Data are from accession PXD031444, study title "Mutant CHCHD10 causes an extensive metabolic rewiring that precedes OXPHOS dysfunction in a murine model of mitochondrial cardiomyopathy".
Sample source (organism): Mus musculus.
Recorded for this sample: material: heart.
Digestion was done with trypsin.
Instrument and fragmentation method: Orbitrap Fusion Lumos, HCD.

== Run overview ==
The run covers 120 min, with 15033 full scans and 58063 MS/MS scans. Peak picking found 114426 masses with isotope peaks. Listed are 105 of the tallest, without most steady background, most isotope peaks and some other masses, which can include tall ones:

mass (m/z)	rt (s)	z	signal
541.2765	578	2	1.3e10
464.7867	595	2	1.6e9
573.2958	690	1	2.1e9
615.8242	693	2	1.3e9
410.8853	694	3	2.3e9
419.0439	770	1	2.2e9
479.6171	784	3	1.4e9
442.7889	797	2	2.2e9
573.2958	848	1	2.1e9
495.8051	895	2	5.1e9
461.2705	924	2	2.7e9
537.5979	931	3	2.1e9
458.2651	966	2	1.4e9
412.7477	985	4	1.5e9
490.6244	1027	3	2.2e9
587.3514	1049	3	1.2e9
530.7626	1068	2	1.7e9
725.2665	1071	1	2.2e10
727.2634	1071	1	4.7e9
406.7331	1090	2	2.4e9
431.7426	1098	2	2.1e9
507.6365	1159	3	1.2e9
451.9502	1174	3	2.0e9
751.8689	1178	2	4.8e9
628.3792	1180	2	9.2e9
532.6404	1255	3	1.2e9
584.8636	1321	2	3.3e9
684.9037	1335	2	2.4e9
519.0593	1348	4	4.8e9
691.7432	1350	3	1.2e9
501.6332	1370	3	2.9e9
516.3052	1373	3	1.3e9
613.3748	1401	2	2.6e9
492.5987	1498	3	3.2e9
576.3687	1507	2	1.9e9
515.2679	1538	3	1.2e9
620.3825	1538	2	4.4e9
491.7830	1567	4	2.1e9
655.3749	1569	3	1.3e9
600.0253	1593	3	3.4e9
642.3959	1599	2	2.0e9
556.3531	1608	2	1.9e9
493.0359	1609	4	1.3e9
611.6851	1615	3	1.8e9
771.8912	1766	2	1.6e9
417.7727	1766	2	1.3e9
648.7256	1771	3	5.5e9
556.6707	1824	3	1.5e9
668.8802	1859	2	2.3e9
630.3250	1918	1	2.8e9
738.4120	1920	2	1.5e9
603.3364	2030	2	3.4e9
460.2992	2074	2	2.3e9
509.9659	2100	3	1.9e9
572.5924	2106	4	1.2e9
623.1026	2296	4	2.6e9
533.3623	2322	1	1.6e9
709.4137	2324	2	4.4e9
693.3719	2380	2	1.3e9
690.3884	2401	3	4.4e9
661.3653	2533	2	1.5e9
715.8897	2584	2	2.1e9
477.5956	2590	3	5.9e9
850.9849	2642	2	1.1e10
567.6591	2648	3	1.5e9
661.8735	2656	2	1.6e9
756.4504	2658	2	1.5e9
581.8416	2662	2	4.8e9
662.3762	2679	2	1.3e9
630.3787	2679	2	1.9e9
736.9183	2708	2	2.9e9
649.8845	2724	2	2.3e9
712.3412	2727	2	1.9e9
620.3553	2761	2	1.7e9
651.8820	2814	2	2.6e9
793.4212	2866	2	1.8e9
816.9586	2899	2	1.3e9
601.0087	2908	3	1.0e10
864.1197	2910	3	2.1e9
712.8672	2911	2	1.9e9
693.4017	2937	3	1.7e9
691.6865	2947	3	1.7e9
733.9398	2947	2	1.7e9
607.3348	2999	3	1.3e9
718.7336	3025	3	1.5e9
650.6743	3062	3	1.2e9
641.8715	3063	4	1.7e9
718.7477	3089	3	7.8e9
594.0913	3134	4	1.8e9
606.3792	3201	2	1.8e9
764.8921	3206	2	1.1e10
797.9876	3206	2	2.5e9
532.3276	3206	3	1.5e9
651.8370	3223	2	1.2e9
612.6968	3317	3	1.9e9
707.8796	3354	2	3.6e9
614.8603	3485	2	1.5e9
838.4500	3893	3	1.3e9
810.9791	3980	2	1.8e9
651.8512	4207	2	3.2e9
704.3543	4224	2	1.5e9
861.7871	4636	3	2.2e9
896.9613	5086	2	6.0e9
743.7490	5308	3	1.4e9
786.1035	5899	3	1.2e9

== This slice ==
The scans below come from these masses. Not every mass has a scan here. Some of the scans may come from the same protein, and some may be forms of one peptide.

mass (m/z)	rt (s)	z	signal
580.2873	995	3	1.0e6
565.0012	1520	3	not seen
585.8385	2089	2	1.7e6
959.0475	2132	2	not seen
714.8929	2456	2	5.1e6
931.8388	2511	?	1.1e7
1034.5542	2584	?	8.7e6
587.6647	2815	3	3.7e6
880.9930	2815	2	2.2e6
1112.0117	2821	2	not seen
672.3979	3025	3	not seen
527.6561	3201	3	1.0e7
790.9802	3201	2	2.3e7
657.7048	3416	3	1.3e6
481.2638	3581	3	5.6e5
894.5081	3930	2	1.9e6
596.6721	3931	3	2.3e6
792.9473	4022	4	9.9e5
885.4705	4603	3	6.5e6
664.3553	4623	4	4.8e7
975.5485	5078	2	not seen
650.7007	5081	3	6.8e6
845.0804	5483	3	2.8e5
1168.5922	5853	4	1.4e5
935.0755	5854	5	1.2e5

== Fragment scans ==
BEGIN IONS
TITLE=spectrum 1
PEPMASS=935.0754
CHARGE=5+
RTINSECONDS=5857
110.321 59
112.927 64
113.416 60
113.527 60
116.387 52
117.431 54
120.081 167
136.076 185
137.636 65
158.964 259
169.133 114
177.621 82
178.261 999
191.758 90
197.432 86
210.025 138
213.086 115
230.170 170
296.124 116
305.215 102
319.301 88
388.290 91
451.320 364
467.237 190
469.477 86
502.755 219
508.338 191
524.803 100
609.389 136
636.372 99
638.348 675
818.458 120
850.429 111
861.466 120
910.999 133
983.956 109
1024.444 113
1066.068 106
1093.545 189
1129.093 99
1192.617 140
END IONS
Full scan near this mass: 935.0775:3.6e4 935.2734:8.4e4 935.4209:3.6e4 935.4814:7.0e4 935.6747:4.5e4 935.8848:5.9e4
Peptide call: [TMTpro]-AFDPDTAAVQPYQDQTYQPVYFVSESFSDAK[TMTpro]DK[TMTpro] selected as M+1 - 85%
From: Tyrosine 3-monooxygenase (Th, P24529)
Labelled peaks: 120.081 -> imm. F, 136.076 -> imm. Y, 305.215 -> tag ion, 451.320 -> y1, 636.372 -> y6^2, 638.348 -> b3, 850.429 -> b5, 861.466 -> y10^2, 910.999 -> y11^2, 1066.068 -> y13^2, 1093.545 -> b8, 1192.617 -> b9

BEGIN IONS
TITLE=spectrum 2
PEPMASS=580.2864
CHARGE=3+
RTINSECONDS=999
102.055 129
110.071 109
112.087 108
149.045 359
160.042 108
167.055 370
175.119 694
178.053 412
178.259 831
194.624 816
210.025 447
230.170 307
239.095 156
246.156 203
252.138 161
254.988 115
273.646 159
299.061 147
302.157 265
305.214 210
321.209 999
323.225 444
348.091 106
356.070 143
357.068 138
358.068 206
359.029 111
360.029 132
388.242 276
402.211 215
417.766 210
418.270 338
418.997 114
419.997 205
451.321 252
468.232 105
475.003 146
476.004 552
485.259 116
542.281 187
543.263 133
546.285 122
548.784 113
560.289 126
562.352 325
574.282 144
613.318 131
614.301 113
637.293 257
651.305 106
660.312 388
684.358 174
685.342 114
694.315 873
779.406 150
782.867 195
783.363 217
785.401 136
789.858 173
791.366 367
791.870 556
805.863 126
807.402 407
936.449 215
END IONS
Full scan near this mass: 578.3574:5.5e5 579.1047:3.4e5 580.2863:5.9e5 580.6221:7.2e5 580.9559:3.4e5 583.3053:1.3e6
Peptide call: [TMTpro]-DGC[Carbamidomethyl]GLETAAGN[Deamidated]GRR - 98%
From: Prefoldin subunit 3 (Vbp1, P61759)
Labelled peaks: 102.055 -> imm. E, 112.087 -> imm. R-17, 175.119 -> y1, 194.624 -> y3^2, 252.138 -> y4^2, 305.214 -> tag ion, 388.242 -> y3, 402.211 -> y8^2, 485.259 -> y4-18, 543.263 -> y5-17, 560.289 -> y5, 574.282 -> precursor-18^3, 614.301 -> y6-17, 637.293 -> b3, 651.305 -> y13-18^2, 660.312 -> y13^2, 685.342 -> y7-17, 694.315 -> b4, 779.406 -> a5, 782.867 -> b13^2, 783.363 -> b13^2 iso1, 785.401 -> y8-18, 807.402 -> b5, 936.449 -> b6

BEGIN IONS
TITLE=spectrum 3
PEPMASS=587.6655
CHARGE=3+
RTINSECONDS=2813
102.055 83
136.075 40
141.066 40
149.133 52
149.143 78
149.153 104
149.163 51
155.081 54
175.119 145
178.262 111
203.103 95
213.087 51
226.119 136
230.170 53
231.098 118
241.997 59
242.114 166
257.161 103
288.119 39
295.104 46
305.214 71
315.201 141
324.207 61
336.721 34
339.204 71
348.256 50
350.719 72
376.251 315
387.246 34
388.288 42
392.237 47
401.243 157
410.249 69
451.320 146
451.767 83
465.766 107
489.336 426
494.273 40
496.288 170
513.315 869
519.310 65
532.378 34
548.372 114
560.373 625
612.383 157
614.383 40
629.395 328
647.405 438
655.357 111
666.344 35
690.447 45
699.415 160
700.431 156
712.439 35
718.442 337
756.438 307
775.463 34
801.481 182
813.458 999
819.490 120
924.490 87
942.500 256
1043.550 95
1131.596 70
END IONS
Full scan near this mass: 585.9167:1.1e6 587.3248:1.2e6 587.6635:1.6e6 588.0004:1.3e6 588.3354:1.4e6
Peptide call: [TMTpro]-AIASATEGGSVPQIR - 99%
From: Apoptosis-inducing factor 1, mitochondrial (Aifm1, Q9Z0X1)
Labelled peaks: 102.055 -> imm. E, 175.119 -> y1, 203.103 -> int TE-28, 213.087 -> int TE-18, 226.119 -> int PQ, 231.098 -> int TE, 257.161 -> y4^2, 288.119 -> int TEG, 305.214 -> tag ion, 339.204 -> int PQI, 348.256 -> a1, 376.251 -> b1, 489.336 -> b2, 496.288 -> y4-17, 513.315 -> y4, 532.378 -> a3, 560.373 -> b3, 612.383 -> y5, 629.395 -> b4-18, 647.405 -> b4, 690.447 -> a5, 699.415 -> y6, 700.431 -> b5-18, 718.442 -> b5, 756.438 -> y7, 801.481 -> b6-18, 813.458 -> y8, 819.490 -> b6, 924.490 -> y9-18, 942.500 -> y9, 1043.550 -> y10, 1131.596 -> b10-18

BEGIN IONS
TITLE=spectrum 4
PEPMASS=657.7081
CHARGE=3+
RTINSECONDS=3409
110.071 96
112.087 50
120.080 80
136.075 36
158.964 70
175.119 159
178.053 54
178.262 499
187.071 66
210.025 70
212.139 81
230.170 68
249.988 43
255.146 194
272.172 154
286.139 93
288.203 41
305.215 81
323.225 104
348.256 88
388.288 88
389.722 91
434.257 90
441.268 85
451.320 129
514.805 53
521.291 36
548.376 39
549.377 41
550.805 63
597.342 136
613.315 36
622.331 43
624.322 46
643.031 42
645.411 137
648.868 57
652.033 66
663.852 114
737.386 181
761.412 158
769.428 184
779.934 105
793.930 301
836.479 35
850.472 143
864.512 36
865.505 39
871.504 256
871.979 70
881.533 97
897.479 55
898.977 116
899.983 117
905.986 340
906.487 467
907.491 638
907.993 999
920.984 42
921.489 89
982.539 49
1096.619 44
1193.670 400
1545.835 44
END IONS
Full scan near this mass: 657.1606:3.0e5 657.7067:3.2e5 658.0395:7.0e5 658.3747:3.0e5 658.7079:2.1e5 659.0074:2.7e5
Peptide call: [TMTpro]-ESTRPPQPEFLLPR - 99%
From: Caytaxin (Atcay, Q8BHE3)
Labelled peaks: 112.087 -> imm. R-17, 120.080 -> imm. F, 175.119 -> y1, 255.146 -> y2-17, 272.172 -> y2, 305.215 -> tag ion, 389.722 -> b4^2, 434.257 -> b1, 521.291 -> b2, 550.805 -> b7^2, 597.342 -> y10^2, 622.331 -> b3, 645.411 -> y5, 652.033 -> precursor-17^3, 663.852 -> b9^2, 737.386 -> b10^2, 761.412 -> b4-17, 769.428 -> y13^2, 793.930 -> b11^2, 850.472 -> b12^2, 871.504 -> y7, 982.539 -> y8-17, 1096.619 -> y9, 1193.670 -> y10

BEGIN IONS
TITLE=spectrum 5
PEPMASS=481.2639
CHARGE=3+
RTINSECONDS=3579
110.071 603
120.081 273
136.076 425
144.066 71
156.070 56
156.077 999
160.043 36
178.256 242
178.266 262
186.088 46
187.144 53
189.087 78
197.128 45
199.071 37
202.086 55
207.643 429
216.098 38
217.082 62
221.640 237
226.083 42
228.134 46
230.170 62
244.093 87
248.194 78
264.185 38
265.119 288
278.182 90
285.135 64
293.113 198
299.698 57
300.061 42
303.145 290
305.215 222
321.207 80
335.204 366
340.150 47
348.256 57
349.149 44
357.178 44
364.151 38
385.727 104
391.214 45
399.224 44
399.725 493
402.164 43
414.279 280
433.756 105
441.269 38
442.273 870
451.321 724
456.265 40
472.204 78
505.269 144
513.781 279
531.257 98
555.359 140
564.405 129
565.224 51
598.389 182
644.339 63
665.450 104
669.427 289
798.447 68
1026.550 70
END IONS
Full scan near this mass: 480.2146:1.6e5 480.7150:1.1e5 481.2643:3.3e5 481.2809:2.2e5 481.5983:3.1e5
Peptide call: [TMTpro]-HLNEIDLFH - 99%
From: Prostaglandin E synthase 3 (Ptges3, Q9R0Q7)
Labelled peaks: 110.071 -> imm. H, 120.081 -> imm. F, 156.077 -> y1, 216.098 -> int NE-28, 221.640 -> b1^2, 226.083 -> int NE-18, 228.134 -> int LN, 244.093 -> int NE, 278.182 -> b2^2, 285.135 -> y2-18, 303.145 -> y2, 305.215 -> tag ion, 335.204 -> b3^2, 357.178 -> int LNE, 391.214 -> b4-17^2, 399.725 -> b4^2, 414.279 -> a1, 442.273 -> b1, 456.265 -> b5^2, 472.204 -> int NEID, 505.269 -> b6-17^2, 513.781 -> b6^2, 531.257 -> y4, 555.359 -> b2, 644.339 -> y5, 798.447 -> b4, 1026.550 -> b6

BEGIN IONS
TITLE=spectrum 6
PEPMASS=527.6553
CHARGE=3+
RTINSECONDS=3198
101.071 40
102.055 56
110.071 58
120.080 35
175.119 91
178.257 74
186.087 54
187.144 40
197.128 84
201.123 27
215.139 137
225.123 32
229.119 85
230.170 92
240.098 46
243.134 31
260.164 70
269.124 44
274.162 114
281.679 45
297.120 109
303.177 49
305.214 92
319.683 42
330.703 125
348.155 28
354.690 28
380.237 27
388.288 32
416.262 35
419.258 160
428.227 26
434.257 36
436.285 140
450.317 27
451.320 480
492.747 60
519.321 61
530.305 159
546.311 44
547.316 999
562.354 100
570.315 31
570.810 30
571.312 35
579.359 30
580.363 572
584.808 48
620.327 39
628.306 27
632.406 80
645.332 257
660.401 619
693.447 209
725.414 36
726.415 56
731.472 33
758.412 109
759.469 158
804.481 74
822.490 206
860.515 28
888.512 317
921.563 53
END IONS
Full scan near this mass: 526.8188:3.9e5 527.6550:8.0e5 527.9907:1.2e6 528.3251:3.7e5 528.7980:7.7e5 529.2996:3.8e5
Peptide call: [TMTpro]-NQLVEIEK[TMTpro] - 99%
From: Haptoglobin (Hp, Q61646)
Labelled peaks: 101.071 -> imm. Q, 102.055 -> imm. E, 201.123 -> int VE-28, 215.139 -> int EI-28, 225.123 -> int EI-18, 229.119 -> int VE, 243.134 -> int EI, 281.679 -> y2-18^2, 305.214 -> tag ion, 419.258 -> b1, 451.320 -> y1, 519.321 -> a2, 547.316 -> b2, 562.354 -> y2-18, 580.363 -> y2, 632.406 -> a3, 660.401 -> b3, 693.447 -> y3, 731.472 -> a4, 759.469 -> b4, 804.481 -> y4-18, 822.490 -> y4, 860.515 -> a5, 888.512 -> b5, 921.563 -> y5

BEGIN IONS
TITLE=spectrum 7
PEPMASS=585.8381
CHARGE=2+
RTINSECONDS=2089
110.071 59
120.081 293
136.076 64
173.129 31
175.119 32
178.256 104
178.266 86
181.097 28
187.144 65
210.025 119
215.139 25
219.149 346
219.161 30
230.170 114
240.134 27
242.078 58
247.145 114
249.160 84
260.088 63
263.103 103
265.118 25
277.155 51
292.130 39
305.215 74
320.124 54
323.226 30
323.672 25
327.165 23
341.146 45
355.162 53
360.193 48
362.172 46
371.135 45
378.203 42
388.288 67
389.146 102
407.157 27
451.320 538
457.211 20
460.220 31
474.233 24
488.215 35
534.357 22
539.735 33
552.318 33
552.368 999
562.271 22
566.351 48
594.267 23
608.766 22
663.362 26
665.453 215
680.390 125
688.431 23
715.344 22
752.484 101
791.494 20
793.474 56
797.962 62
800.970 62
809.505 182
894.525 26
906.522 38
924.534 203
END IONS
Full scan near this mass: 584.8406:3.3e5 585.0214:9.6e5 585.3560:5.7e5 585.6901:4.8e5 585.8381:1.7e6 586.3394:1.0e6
Peptide call: VFDGSITK[TMTpro] - 99%
From: Angiotensin-converting enzyme (Ace, P09470)
Labelled peaks: 120.081 -> imm. F, 187.144 -> int IT-28, 215.139 -> int IT, 219.149 -> a2, 242.078 -> int DGS-18, 247.145 -> b2, 260.088 -> int DGS, 263.103 -> int FD, 305.215 -> tag ion, 320.124 -> int FDG, 362.172 -> b3, 407.157 -> int FDGS, 451.320 -> y1, 488.215 -> b5-18, 534.357 -> y2-18, 552.368 -> y2, 665.453 -> y3, 752.484 -> y4, 791.494 -> y5-18, 809.505 -> y5, 906.522 -> y6-18, 924.534 -> y6

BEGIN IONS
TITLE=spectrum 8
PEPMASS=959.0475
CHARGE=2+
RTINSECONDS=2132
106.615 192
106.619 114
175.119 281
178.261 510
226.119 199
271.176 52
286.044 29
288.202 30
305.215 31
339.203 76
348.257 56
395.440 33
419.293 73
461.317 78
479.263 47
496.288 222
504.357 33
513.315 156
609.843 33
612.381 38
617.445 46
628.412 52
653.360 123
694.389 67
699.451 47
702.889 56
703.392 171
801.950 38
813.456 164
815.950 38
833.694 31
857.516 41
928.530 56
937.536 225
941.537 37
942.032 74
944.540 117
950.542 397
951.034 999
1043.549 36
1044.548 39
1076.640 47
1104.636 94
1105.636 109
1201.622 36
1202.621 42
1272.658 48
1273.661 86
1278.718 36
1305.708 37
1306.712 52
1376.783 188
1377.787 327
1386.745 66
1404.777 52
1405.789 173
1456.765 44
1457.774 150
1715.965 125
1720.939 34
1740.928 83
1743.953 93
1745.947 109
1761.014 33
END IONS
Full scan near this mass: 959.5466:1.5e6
Compared with scan 3, the neutral mass is about 156.11 Da heavier. The peaks in common include scan 3's y1, y4, y5, y8 and y10.
Peptide call: [TMTpro]-RAIASATEGGSVPQIR - 99%
From: Apoptosis-inducing factor 1, mitochondrial (Aifm1, Q9Z0X1)
Labelled peaks: 175.119 -> y1, 271.176 -> y2-17, 288.202 -> y2, 305.215 -> tag ion, 339.203 -> int PQI, 461.317 -> b1, 496.288 -> y4-17, 504.357 -> a2, 513.315 -> y4, 609.843 -> b10^2, 612.381 -> y5, 617.445 -> a3, 628.412 -> b3-17, 653.360 -> b11^2, 699.451 -> b4-17, 702.889 -> b12^2, 813.456 -> y8, 857.516 -> b6-17, 950.542 -> precursor-17^2, 1043.549 -> y10, 1044.548 -> y10 iso1, 1076.640 -> a8, 1104.636 -> b8, 1105.636 -> b8 iso1, 1201.622 -> y12, 1202.621 -> y12 iso1, 1272.658 -> y13, 1305.708 -> b11, 1306.712 -> b11 iso1, 1376.783 -> a12, 1404.777 -> b12, 1456.765 -> y15

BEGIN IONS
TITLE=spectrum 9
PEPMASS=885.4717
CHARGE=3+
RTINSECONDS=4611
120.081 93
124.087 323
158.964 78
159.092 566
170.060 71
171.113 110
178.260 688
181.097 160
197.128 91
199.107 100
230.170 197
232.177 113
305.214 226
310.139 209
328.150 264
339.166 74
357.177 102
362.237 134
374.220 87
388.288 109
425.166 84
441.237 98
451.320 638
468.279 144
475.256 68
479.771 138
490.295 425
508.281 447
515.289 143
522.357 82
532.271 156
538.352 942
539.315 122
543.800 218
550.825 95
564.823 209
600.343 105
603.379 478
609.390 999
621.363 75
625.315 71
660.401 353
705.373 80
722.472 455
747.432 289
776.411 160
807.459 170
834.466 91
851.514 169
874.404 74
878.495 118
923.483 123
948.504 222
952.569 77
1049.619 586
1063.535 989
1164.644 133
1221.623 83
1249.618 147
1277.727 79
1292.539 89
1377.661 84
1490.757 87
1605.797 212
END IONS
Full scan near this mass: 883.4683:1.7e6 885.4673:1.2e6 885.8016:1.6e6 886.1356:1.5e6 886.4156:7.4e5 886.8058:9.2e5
Peptide call: [TMTpro]-GQLGSSNDWQLDPTELASK[TMTpro] - 99%
From: Kynurenine--oxoglutarate transaminase 1 (Kyat1, Q8BTY1)
Labelled peaks: 159.092 -> imm. W, 171.113 -> int LG, 181.097 -> int PT-18, 199.107 -> int PT, 305.214 -> tag ion, 310.139 -> int PTE-18, 328.150 -> int PTE, 357.177 -> int QLD, 362.237 -> b1, 441.237 -> int PTEL, 451.320 -> y1, 490.295 -> b2, 538.352 -> y2, 603.379 -> b3, 609.390 -> y3, 660.401 -> b4, 722.472 -> y4, 747.432 -> b5, 834.466 -> b6, 851.514 -> y5, 948.504 -> b7, 952.569 -> y6, 1049.619 -> y7, 1063.535 -> b8, 1164.644 -> y8, 1221.623 -> a9, 1249.618 -> b9, 1277.727 -> y9, 1377.661 -> b10, 1490.757 -> b11, 1605.797 -> b12

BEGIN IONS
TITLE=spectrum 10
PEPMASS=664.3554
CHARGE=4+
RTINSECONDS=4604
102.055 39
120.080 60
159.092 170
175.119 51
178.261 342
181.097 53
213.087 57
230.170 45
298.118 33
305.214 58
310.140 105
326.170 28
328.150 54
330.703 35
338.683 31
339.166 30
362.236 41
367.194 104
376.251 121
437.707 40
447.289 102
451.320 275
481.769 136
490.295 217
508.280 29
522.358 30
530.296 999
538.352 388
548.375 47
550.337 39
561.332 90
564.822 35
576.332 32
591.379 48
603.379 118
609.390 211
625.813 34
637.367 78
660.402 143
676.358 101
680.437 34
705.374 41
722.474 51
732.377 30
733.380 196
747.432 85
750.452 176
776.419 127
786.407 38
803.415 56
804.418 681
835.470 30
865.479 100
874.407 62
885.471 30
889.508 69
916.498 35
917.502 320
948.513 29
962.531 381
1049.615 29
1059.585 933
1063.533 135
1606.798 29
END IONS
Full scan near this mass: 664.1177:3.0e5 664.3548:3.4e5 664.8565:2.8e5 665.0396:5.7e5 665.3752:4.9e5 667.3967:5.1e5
The same neutral mass as scan 9, in a different charge state and at about the same time. The peaks in common include scan 9's b5, b7, b8, y1, y2, y3, y4 and y7.
Peptide call: [TMTpro]-GQLGSSNDWQLDPTELASK[TMTpro] - 99%
From: Kynurenine--oxoglutarate transaminase 1 (Kyat1, Q8BTY1)
Labelled peaks: 102.055 -> imm. E, 159.092 -> imm. W, 305.214 -> tag ion, 310.140 -> int PTE-18, 326.170 -> int LDP, 328.150 -> int PTE, 362.236 -> b1, 451.320 -> y1, 490.295 -> b2, 538.352 -> y2, 591.379 -> y3-18, 603.379 -> b3, 609.390 -> y3, 660.402 -> b4, 722.474 -> y4, 747.432 -> b5, 885.471 -> precursor^3, 948.513 -> b7, 1049.615 -> y7, 1063.533 -> b8

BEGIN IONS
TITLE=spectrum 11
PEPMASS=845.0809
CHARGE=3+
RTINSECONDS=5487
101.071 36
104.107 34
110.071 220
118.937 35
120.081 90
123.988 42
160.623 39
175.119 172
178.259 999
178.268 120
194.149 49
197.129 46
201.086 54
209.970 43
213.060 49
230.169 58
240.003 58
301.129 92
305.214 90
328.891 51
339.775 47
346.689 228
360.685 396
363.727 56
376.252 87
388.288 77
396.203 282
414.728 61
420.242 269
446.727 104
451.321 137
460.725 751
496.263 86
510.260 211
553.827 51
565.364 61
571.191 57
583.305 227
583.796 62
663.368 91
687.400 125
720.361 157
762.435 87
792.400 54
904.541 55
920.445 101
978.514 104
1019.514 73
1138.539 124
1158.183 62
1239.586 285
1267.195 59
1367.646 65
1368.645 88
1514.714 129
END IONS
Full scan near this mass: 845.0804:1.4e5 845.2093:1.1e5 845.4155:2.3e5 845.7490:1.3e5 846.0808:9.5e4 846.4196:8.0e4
Peptide call: [TMTpro]-DYHAEVFQTC[Carbamidomethyl]SEVMMLIR - 99%
From: Enoyl-CoA hydratase domain-containing protein 3, mitochondrial (Echdc3, Q9D7J9)
Labelled peaks: 101.071 -> imm. Q, 110.071 -> imm. H, 120.081 -> imm. F, 175.119 -> y1, 201.086 -> int AE, 301.129 -> int YH, 305.214 -> tag ion, 360.685 -> b3^2, 396.203 -> b4^2, 420.242 -> b1, 460.725 -> b5^2, 510.260 -> b6^2, 583.305 -> b2, 583.796 -> b7^2, 663.368 -> y5, 720.361 -> b3, 762.435 -> y6, 920.445 -> b5, 978.514 -> y8, 1019.514 -> b6, 1138.539 -> y9, 1239.586 -> y10, 1367.646 -> y11, 1368.645 -> y11 iso1, 1514.714 -> y12

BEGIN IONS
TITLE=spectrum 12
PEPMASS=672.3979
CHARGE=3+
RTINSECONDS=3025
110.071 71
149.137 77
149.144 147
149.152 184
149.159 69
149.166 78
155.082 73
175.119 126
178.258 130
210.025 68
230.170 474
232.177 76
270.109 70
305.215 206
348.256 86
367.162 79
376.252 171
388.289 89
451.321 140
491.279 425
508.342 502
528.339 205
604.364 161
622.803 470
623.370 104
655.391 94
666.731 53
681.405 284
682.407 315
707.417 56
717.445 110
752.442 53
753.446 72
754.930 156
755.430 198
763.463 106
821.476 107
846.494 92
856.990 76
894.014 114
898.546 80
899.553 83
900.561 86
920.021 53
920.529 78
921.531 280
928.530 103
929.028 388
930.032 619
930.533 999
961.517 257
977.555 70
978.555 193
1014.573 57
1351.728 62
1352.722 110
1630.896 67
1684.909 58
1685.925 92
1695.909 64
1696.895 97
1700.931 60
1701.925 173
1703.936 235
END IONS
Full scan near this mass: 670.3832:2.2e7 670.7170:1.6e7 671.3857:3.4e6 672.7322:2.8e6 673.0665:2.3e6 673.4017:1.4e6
Peptide call: unidentified

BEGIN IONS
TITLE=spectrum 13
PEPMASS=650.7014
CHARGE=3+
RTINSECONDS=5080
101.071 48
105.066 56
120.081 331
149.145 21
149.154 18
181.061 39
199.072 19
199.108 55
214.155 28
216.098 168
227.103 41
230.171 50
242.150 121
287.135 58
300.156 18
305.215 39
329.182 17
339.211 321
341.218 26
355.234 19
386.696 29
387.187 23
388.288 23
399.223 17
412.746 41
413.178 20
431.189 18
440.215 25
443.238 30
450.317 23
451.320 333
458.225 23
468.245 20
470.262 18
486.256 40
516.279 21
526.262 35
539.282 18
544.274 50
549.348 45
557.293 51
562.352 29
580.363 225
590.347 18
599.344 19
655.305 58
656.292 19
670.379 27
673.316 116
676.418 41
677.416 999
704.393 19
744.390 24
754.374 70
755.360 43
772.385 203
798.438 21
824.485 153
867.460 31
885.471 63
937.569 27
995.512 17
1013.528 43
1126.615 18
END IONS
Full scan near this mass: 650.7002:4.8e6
Peptide call: SQASGIEVIQLFPEK[TMTpro] - 99%
From: Apoptosis-inducing factor 1, mitochondrial (Aifm1, Q9Z0X1)
Labelled peaks: 101.071 -> imm. Q, 120.081 -> imm. F, 199.072 -> b2-17, 199.108 -> int PE-28, 214.155 -> int IQ-28, 216.098 -> b2, 227.103 -> int PE, 242.150 -> int IQ, 287.135 -> b3, 300.156 -> int GIE, 305.215 -> tag ion, 329.182 -> int ASGI, 339.211 -> y3^2, 341.218 -> int VIQ, 355.234 -> int IQL, 387.187 -> int SGIE, 399.223 -> int GIEV, 412.746 -> y4^2, 413.178 -> b5-18, 431.189 -> b5, 451.320 -> y1, 470.262 -> int EVIQ, 516.279 -> a6, 526.262 -> b6-18, 544.274 -> b6, 562.352 -> y2-18, 580.363 -> y2, 655.305 -> b7-18, 656.292 -> b7-17, 673.316 -> b7, 677.416 -> y3, 744.390 -> a8, 754.374 -> b8-18, 755.360 -> b8-17, 772.385 -> b8, 824.485 -> y4, 867.460 -> b9-18, 885.471 -> b9, 937.569 -> y5, 995.512 -> b10-18, 1013.528 -> b10, 1126.615 -> b11

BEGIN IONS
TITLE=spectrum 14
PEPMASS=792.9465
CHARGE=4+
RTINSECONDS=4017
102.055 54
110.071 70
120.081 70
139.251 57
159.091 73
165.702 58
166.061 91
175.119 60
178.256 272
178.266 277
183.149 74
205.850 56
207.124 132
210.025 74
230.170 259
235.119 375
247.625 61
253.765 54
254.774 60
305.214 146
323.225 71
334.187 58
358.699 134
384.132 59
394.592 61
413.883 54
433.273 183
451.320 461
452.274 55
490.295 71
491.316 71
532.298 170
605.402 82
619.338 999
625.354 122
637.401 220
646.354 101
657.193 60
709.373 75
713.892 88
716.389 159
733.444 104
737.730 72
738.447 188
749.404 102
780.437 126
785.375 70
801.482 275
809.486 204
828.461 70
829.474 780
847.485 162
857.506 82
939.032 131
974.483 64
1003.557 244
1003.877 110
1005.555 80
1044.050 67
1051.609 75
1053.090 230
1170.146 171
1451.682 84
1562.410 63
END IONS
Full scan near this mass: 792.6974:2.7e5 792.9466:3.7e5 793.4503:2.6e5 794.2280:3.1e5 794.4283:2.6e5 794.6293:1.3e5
Peptide call: [TMTpro]-QGEPIPHVEYTK[TMTpro]EEIATWK[TMTpro] selected as M+1 - 99%
From: Tyrosine 3-monooxygenase (Th, P24529)
Labelled peaks: 102.055 -> imm. E, 110.071 -> imm. H, 159.091 -> imm. W, 207.124 -> int PH-28, 235.119 -> int PH, 305.214 -> tag ion, 334.187 -> int PHV, 433.273 -> b1, 451.320 -> y1, 490.295 -> b2, 532.298 -> b7^2, 619.338 -> b3, 637.401 -> y2, 646.354 -> b9^2, 716.389 -> b4, 738.447 -> y3, 749.404 -> b14^3, 780.437 -> y14^3, 801.482 -> a5, 809.486 -> y4, 829.474 -> b5, 857.506 -> y9^2, 939.032 -> y10^2, 1003.557 -> y11^2, 1051.609 -> y6, 1053.090 -> y12^2, 1170.146 -> y14^2

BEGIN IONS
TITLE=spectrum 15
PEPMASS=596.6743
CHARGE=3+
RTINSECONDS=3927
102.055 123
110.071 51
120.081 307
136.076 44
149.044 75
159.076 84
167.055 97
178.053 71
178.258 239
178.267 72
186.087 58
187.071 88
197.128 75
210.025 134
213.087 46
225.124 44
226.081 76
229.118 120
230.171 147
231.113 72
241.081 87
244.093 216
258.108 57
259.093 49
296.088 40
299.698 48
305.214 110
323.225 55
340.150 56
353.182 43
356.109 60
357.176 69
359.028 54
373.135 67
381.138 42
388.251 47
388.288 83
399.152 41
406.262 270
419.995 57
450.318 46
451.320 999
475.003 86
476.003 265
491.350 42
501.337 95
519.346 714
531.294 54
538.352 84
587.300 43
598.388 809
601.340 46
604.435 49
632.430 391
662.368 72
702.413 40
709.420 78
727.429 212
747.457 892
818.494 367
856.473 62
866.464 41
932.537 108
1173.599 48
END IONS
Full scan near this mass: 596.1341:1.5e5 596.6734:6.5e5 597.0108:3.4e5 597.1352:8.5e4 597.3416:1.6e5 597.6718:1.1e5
Peptide call: [TMTpro]-TLLDANEEFK[TMTpro] - 99%
From: Vesicle transport protein SEC20 (Bnip1, Q6QD59)
Labelled peaks: 102.055 -> imm. E, 120.081 -> imm. F, 159.076 -> int DA-28, 186.087 -> int AN, 187.071 -> int DA, 226.081 -> int NE-18, 229.118 -> int LD, 241.081 -> int EE-18, 244.093 -> int NE, 259.093 -> int EE, 299.698 -> y2^2, 305.214 -> tag ion, 373.135 -> int NEE, 406.262 -> b1, 451.320 -> y1, 491.350 -> a2, 501.337 -> b2-18, 519.346 -> b2, 598.388 -> y2, 604.435 -> a3, 632.430 -> b3, 709.420 -> y3-18, 727.429 -> y3, 747.457 -> b4, 818.494 -> b5, 856.473 -> y4, 932.537 -> b6, 1173.599 -> b8-17

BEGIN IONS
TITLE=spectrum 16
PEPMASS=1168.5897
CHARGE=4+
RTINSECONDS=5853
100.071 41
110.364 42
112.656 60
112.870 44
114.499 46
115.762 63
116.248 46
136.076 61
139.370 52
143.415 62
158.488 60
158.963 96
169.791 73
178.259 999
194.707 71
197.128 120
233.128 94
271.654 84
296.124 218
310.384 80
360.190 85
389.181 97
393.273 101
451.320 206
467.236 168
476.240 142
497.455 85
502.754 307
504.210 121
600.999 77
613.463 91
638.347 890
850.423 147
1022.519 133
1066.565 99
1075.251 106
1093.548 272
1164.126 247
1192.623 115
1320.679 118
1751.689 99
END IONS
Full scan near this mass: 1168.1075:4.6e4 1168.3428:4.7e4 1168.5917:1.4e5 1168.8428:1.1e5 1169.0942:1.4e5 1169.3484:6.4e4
Peptide call: [TMTpro]-AFDPDTAAVQPYQDQTYQPVYFVSESFSDAK[TMTpro]DK[TMTpro] selected as M+1 - 50% / [TMTpro]-AFDPDTAAVQPYQDQTYQ[Deamidated]PVYFVSESFSDAK[TMTpro]DK[TMTpro] - 15% / [TMTpro]-AFDPDTAAVQPYQDQ[Deamidated]TYQPVYFVSESFSDAK[TMTpro]DK[TMTpro] - 10% / [TMTpro]-AFDPDTAAVQPYQ[Deamidated]DQTYQPVYFVSESFSDAK[TMTpro]DK[TMTpro] - 10%
A deamidated peptide is hard to tell from a heavier isotope of the unmodified one.
From: Tyrosine 3-monooxygenase (Th, P24529)
Labelled peaks, taking the likeliest candidate: 136.076 -> imm. Y, 360.190 -> int PVY, 389.181 -> int QPY, 451.320 -> y1, 504.210 -> int PYQD, 638.347 -> b3, 850.423 -> b5, 1022.519 -> b7, 1093.548 -> b8, 1164.126 -> y15^2, 1192.623 -> b9, 1320.679 -> b10

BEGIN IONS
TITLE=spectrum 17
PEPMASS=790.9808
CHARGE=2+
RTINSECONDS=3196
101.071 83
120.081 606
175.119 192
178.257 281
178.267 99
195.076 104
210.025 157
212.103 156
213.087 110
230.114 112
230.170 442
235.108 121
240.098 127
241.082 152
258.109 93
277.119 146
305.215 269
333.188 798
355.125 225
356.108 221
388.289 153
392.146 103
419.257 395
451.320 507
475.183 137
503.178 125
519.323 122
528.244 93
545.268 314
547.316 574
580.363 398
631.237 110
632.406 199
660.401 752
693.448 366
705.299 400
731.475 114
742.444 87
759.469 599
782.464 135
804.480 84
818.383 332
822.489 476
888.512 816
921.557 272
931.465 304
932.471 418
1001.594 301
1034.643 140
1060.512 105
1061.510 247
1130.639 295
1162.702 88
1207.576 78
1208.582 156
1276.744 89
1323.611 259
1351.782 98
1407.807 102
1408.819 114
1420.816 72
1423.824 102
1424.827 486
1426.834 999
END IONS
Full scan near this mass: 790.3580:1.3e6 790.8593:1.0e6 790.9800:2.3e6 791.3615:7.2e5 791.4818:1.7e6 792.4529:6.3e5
Same neutral mass as scan 6, at another charge and at about the same time. Recurring here: scan 6's b3, b4, b5, y1, y2, y3, y4 and y5.
Peptide call: [TMTpro]-NQLVEIEK[TMTpro] - 99%
From: Haptoglobin (Hp, Q61646)
Labelled peaks: 101.071 -> imm. Q, 305.215 -> tag ion, 419.257 -> b1, 451.320 -> y1, 519.323 -> a2, 547.316 -> b2, 580.363 -> y2, 632.406 -> a3, 660.401 -> b3, 693.448 -> y3, 731.475 -> a4, 742.444 -> b4-17, 759.469 -> b4, 782.464 -> precursor-17^2, 804.480 -> y4-18, 822.489 -> y4, 888.512 -> b5, 921.557 -> y5, 1001.594 -> b6, 1034.643 -> y6, 1130.639 -> b7, 1162.702 -> y7

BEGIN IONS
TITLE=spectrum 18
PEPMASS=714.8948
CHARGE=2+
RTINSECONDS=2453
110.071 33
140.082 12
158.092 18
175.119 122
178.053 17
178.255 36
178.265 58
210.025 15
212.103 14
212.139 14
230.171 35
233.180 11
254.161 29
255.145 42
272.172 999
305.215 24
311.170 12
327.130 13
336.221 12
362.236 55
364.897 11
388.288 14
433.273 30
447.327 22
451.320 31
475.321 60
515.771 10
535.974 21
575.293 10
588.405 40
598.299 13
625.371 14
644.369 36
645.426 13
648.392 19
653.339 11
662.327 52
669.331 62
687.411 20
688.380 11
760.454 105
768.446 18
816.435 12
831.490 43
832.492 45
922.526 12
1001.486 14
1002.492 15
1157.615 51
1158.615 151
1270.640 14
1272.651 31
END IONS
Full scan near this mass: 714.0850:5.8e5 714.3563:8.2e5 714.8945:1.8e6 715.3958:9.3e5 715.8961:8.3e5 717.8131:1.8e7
Peptide call: [TMTpro]-GLLGDAPNDPR - 99%
From: Cleavage stimulation factor subunit 2 (Cstf2, Q8BIQ5) (or a close relative)
Labelled peaks: 158.092 -> y1-17, 175.119 -> y1, 212.103 -> int PN, 254.161 -> y2-18, 255.145 -> y2-17, 272.172 -> y2, 305.215 -> tag ion, 327.130 -> int PND, 362.236 -> b1, 447.327 -> a2, 475.321 -> b2, 588.405 -> b3, 598.299 -> y5, 645.426 -> b4, 669.331 -> y6, 760.454 -> b5, 831.490 -> b6, 832.492 -> b6 iso1, 1157.615 -> b9

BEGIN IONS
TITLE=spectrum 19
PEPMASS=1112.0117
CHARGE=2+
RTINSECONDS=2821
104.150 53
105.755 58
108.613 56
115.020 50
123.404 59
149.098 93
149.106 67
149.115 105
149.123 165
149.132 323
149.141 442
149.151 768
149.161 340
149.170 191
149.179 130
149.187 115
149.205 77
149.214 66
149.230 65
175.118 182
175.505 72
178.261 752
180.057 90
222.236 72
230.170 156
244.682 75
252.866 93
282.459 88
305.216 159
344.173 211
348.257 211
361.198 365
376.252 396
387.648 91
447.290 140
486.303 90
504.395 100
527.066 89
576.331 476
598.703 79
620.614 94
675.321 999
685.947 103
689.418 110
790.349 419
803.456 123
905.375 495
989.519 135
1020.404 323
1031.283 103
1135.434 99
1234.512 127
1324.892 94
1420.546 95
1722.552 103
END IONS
Peptide call: [TMTpro]-AAEINGEVDDDDAGGEWR - 99%
From: Unconventional myosin-XVIIIa (Myo18a, A0A4Y5WWJ7)
Labelled peaks: 175.118 -> y1, 305.216 -> tag ion, 344.173 -> y2-17, 348.257 -> a1, 361.198 -> y2, 376.252 -> b1, 447.290 -> b2, 576.331 -> b3, 675.321 -> y6, 689.418 -> b4, 790.349 -> y7, 803.456 -> b5, 905.375 -> y8, 989.519 -> b7, 1020.404 -> y9, 1135.434 -> y10, 1234.512 -> y11, 1420.546 -> y13

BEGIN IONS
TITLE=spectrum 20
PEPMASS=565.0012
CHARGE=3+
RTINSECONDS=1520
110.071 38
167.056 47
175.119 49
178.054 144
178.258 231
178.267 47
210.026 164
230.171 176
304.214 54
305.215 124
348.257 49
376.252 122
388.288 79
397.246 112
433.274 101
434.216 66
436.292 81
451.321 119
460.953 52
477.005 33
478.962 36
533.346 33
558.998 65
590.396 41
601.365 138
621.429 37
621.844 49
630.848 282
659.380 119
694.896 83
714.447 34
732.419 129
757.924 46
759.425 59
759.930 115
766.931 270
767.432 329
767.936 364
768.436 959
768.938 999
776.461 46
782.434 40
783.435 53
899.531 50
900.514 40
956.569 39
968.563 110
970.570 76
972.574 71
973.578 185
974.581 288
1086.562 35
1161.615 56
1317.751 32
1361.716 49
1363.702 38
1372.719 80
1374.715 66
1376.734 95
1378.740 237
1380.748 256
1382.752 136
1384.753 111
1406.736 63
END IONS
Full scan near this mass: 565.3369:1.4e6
Peptide call: [TMTpro]-AGPALGEGERK[TMTpro] - 90%
From: Serrate RNA effector molecule homolog (Srrt, Q99MR6)
Labelled peaks: 304.214 -> y2^2, 305.215 -> tag ion, 348.257 -> a1, 376.252 -> b1, 397.246 -> y4^2, 433.274 -> b2, 451.321 -> y1, 558.998 -> precursor-18^3, 590.396 -> y2-17, 601.365 -> b4, 621.844 -> b10^2, 659.380 -> y10^2, 714.447 -> b5, 776.461 -> y4-17, 900.514 -> b7, 1086.562 -> b9, 1317.751 -> y10

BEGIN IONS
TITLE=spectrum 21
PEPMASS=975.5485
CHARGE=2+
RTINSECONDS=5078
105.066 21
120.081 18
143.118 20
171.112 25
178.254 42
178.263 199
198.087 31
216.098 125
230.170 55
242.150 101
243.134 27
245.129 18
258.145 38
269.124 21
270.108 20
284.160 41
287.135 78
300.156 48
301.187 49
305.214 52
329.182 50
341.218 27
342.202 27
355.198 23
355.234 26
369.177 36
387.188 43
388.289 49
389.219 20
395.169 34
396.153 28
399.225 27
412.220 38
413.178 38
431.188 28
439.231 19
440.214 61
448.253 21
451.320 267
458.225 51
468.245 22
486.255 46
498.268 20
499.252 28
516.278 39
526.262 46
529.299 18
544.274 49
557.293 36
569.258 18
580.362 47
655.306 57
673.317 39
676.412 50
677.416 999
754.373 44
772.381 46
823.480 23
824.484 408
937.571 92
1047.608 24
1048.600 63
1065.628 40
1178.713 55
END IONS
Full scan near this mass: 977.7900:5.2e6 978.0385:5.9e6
The same neutral mass as scan 13, at another charge and at about the same time. Shared peaks include scan 13's b6, b7, b8, y1, y2, y3, y4 and y5.
Peptide call: SQASGIEVIQLFPEK[TMTpro] - 99%
From: Apoptosis-inducing factor 1, mitochondrial (Aifm1, Q9Z0X1)
Labelled peaks: 120.081 -> imm. F, 143.118 -> int GI-28, 171.112 -> int GI, 198.087 -> b2-18, 216.098 -> b2, 242.150 -> int IQ, 243.134 -> int IE, 245.129 -> int FP, 258.145 -> int SGI, 269.124 -> b3-18, 270.108 -> b3-17, 287.135 -> b3, 300.156 -> int GIE, 305.214 -> tag ion, 329.182 -> int ASGI, 341.218 -> int VIQ, 342.202 -> int IEV, 355.234 -> int IQL, 387.188 -> int SGIE, 389.219 -> int QLF, 399.225 -> int GIEV, 413.178 -> b5-18, 431.188 -> b5, 451.320 -> y1, 516.278 -> a6, 526.262 -> b6-18, 544.274 -> b6, 580.362 -> y2, 655.306 -> b7-18, 673.317 -> b7, 677.416 -> y3, 754.373 -> b8-18, 772.381 -> b8, 823.480 -> y12-18^2, 824.484 -> y4, 937.571 -> y5, 1047.608 -> y6-18, 1048.600 -> y6-17, 1065.628 -> y6, 1178.713 -> y7

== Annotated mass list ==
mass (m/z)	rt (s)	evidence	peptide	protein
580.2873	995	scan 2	[TMTpro]-DGC[Carbamidomethyl]GLETAAGN[Deamidated]GRR	Vbp1
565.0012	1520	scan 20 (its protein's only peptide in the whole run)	[TMTpro]-AGPALGEGERK[TMTpro]	Srrt (rests on one peptide)
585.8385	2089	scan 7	VFDGSITK[TMTpro]	Ace
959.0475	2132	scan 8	[TMTpro]-RAIASATEGGSVPQIR	Aifm1
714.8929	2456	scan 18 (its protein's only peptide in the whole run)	[TMTpro]-GLLGDAPNDPR	Cstf2 (or a close relative) (rests on one peptide)
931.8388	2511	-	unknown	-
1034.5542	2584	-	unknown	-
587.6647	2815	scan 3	[TMTpro]-AIASATEGGSVPQIR	Aifm1
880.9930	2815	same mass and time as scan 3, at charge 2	[TMTpro]-AIASATEGGSVPQIR	Aifm1
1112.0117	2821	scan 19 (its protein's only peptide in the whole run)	[TMTpro]-AAEINGEVDDDDAGGEWR	Myo18a (rests on one peptide)
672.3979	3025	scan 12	unknown	-
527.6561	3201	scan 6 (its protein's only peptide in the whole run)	[TMTpro]-NQLVEIEK[TMTpro]	Hp (rests on one peptide)
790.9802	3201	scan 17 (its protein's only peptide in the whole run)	[TMTpro]-NQLVEIEK[TMTpro]	Hp (rests on one peptide)
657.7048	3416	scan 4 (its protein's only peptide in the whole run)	[TMTpro]-ESTRPPQPEFLLPR	Atcay (rests on one peptide)
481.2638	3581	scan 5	[TMTpro]-HLNEIDLFH	Ptges3
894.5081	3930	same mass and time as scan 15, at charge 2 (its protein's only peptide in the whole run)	[TMTpro]-TLLDANEEFK[TMTpro]	Bnip1 (rests on one peptide)
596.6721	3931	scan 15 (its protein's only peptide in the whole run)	[TMTpro]-TLLDANEEFK[TMTpro]	Bnip1 (rests on one peptide)
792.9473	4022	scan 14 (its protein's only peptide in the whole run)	[TMTpro]-QGEPIPHVEYTK[TMTpro]EEIATWK[TMTpro] selected as M+1	Th (rests on one peptide)
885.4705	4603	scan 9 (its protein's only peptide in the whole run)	[TMTpro]-GQLGSSNDWQLDPTELASK[TMTpro]	Kyat1 (rests on one peptide)
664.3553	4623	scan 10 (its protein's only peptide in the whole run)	[TMTpro]-GQLGSSNDWQLDPTELASK[TMTpro]	Kyat1 (rests on one peptide)
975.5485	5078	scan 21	SQASGIEVIQLFPEK[TMTpro]	Aifm1
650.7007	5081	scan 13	SQASGIEVIQLFPEK[TMTpro]	Aifm1
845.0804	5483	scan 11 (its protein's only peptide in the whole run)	[TMTpro]-DYHAEVFQTC[Carbamidomethyl]SEVMMLIR	Echdc3 (rests on one peptide)
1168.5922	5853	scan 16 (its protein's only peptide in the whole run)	[TMTpro]-AFDPDTAAVQPYQDQTYQPVYFVSESFSDAK[TMTpro]DK[TMTpro] selected as M+1 (uncertain)	Th (rests on one peptide)
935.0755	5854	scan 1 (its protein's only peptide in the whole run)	[TMTpro]-AFDPDTAAVQPYQDQTYQPVYFVSESFSDAK[TMTpro]DK[TMTpro] selected as M+1	Th (rests on one peptide)

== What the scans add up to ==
- Scans 1, 14 and 16: 2 peptides of Tyrosine 3-monooxygenase (Th, P24529). These scans cover residues 216-234 and 412-444 of its 498 residues.
- Scans 3, 8, 13 and 21: 3 peptides of Apoptosis-inducing factor 1, mitochondrial (Aifm1, Q9Z0X1). These scans cover residues 111-126 and 322-336 of its 612 residues.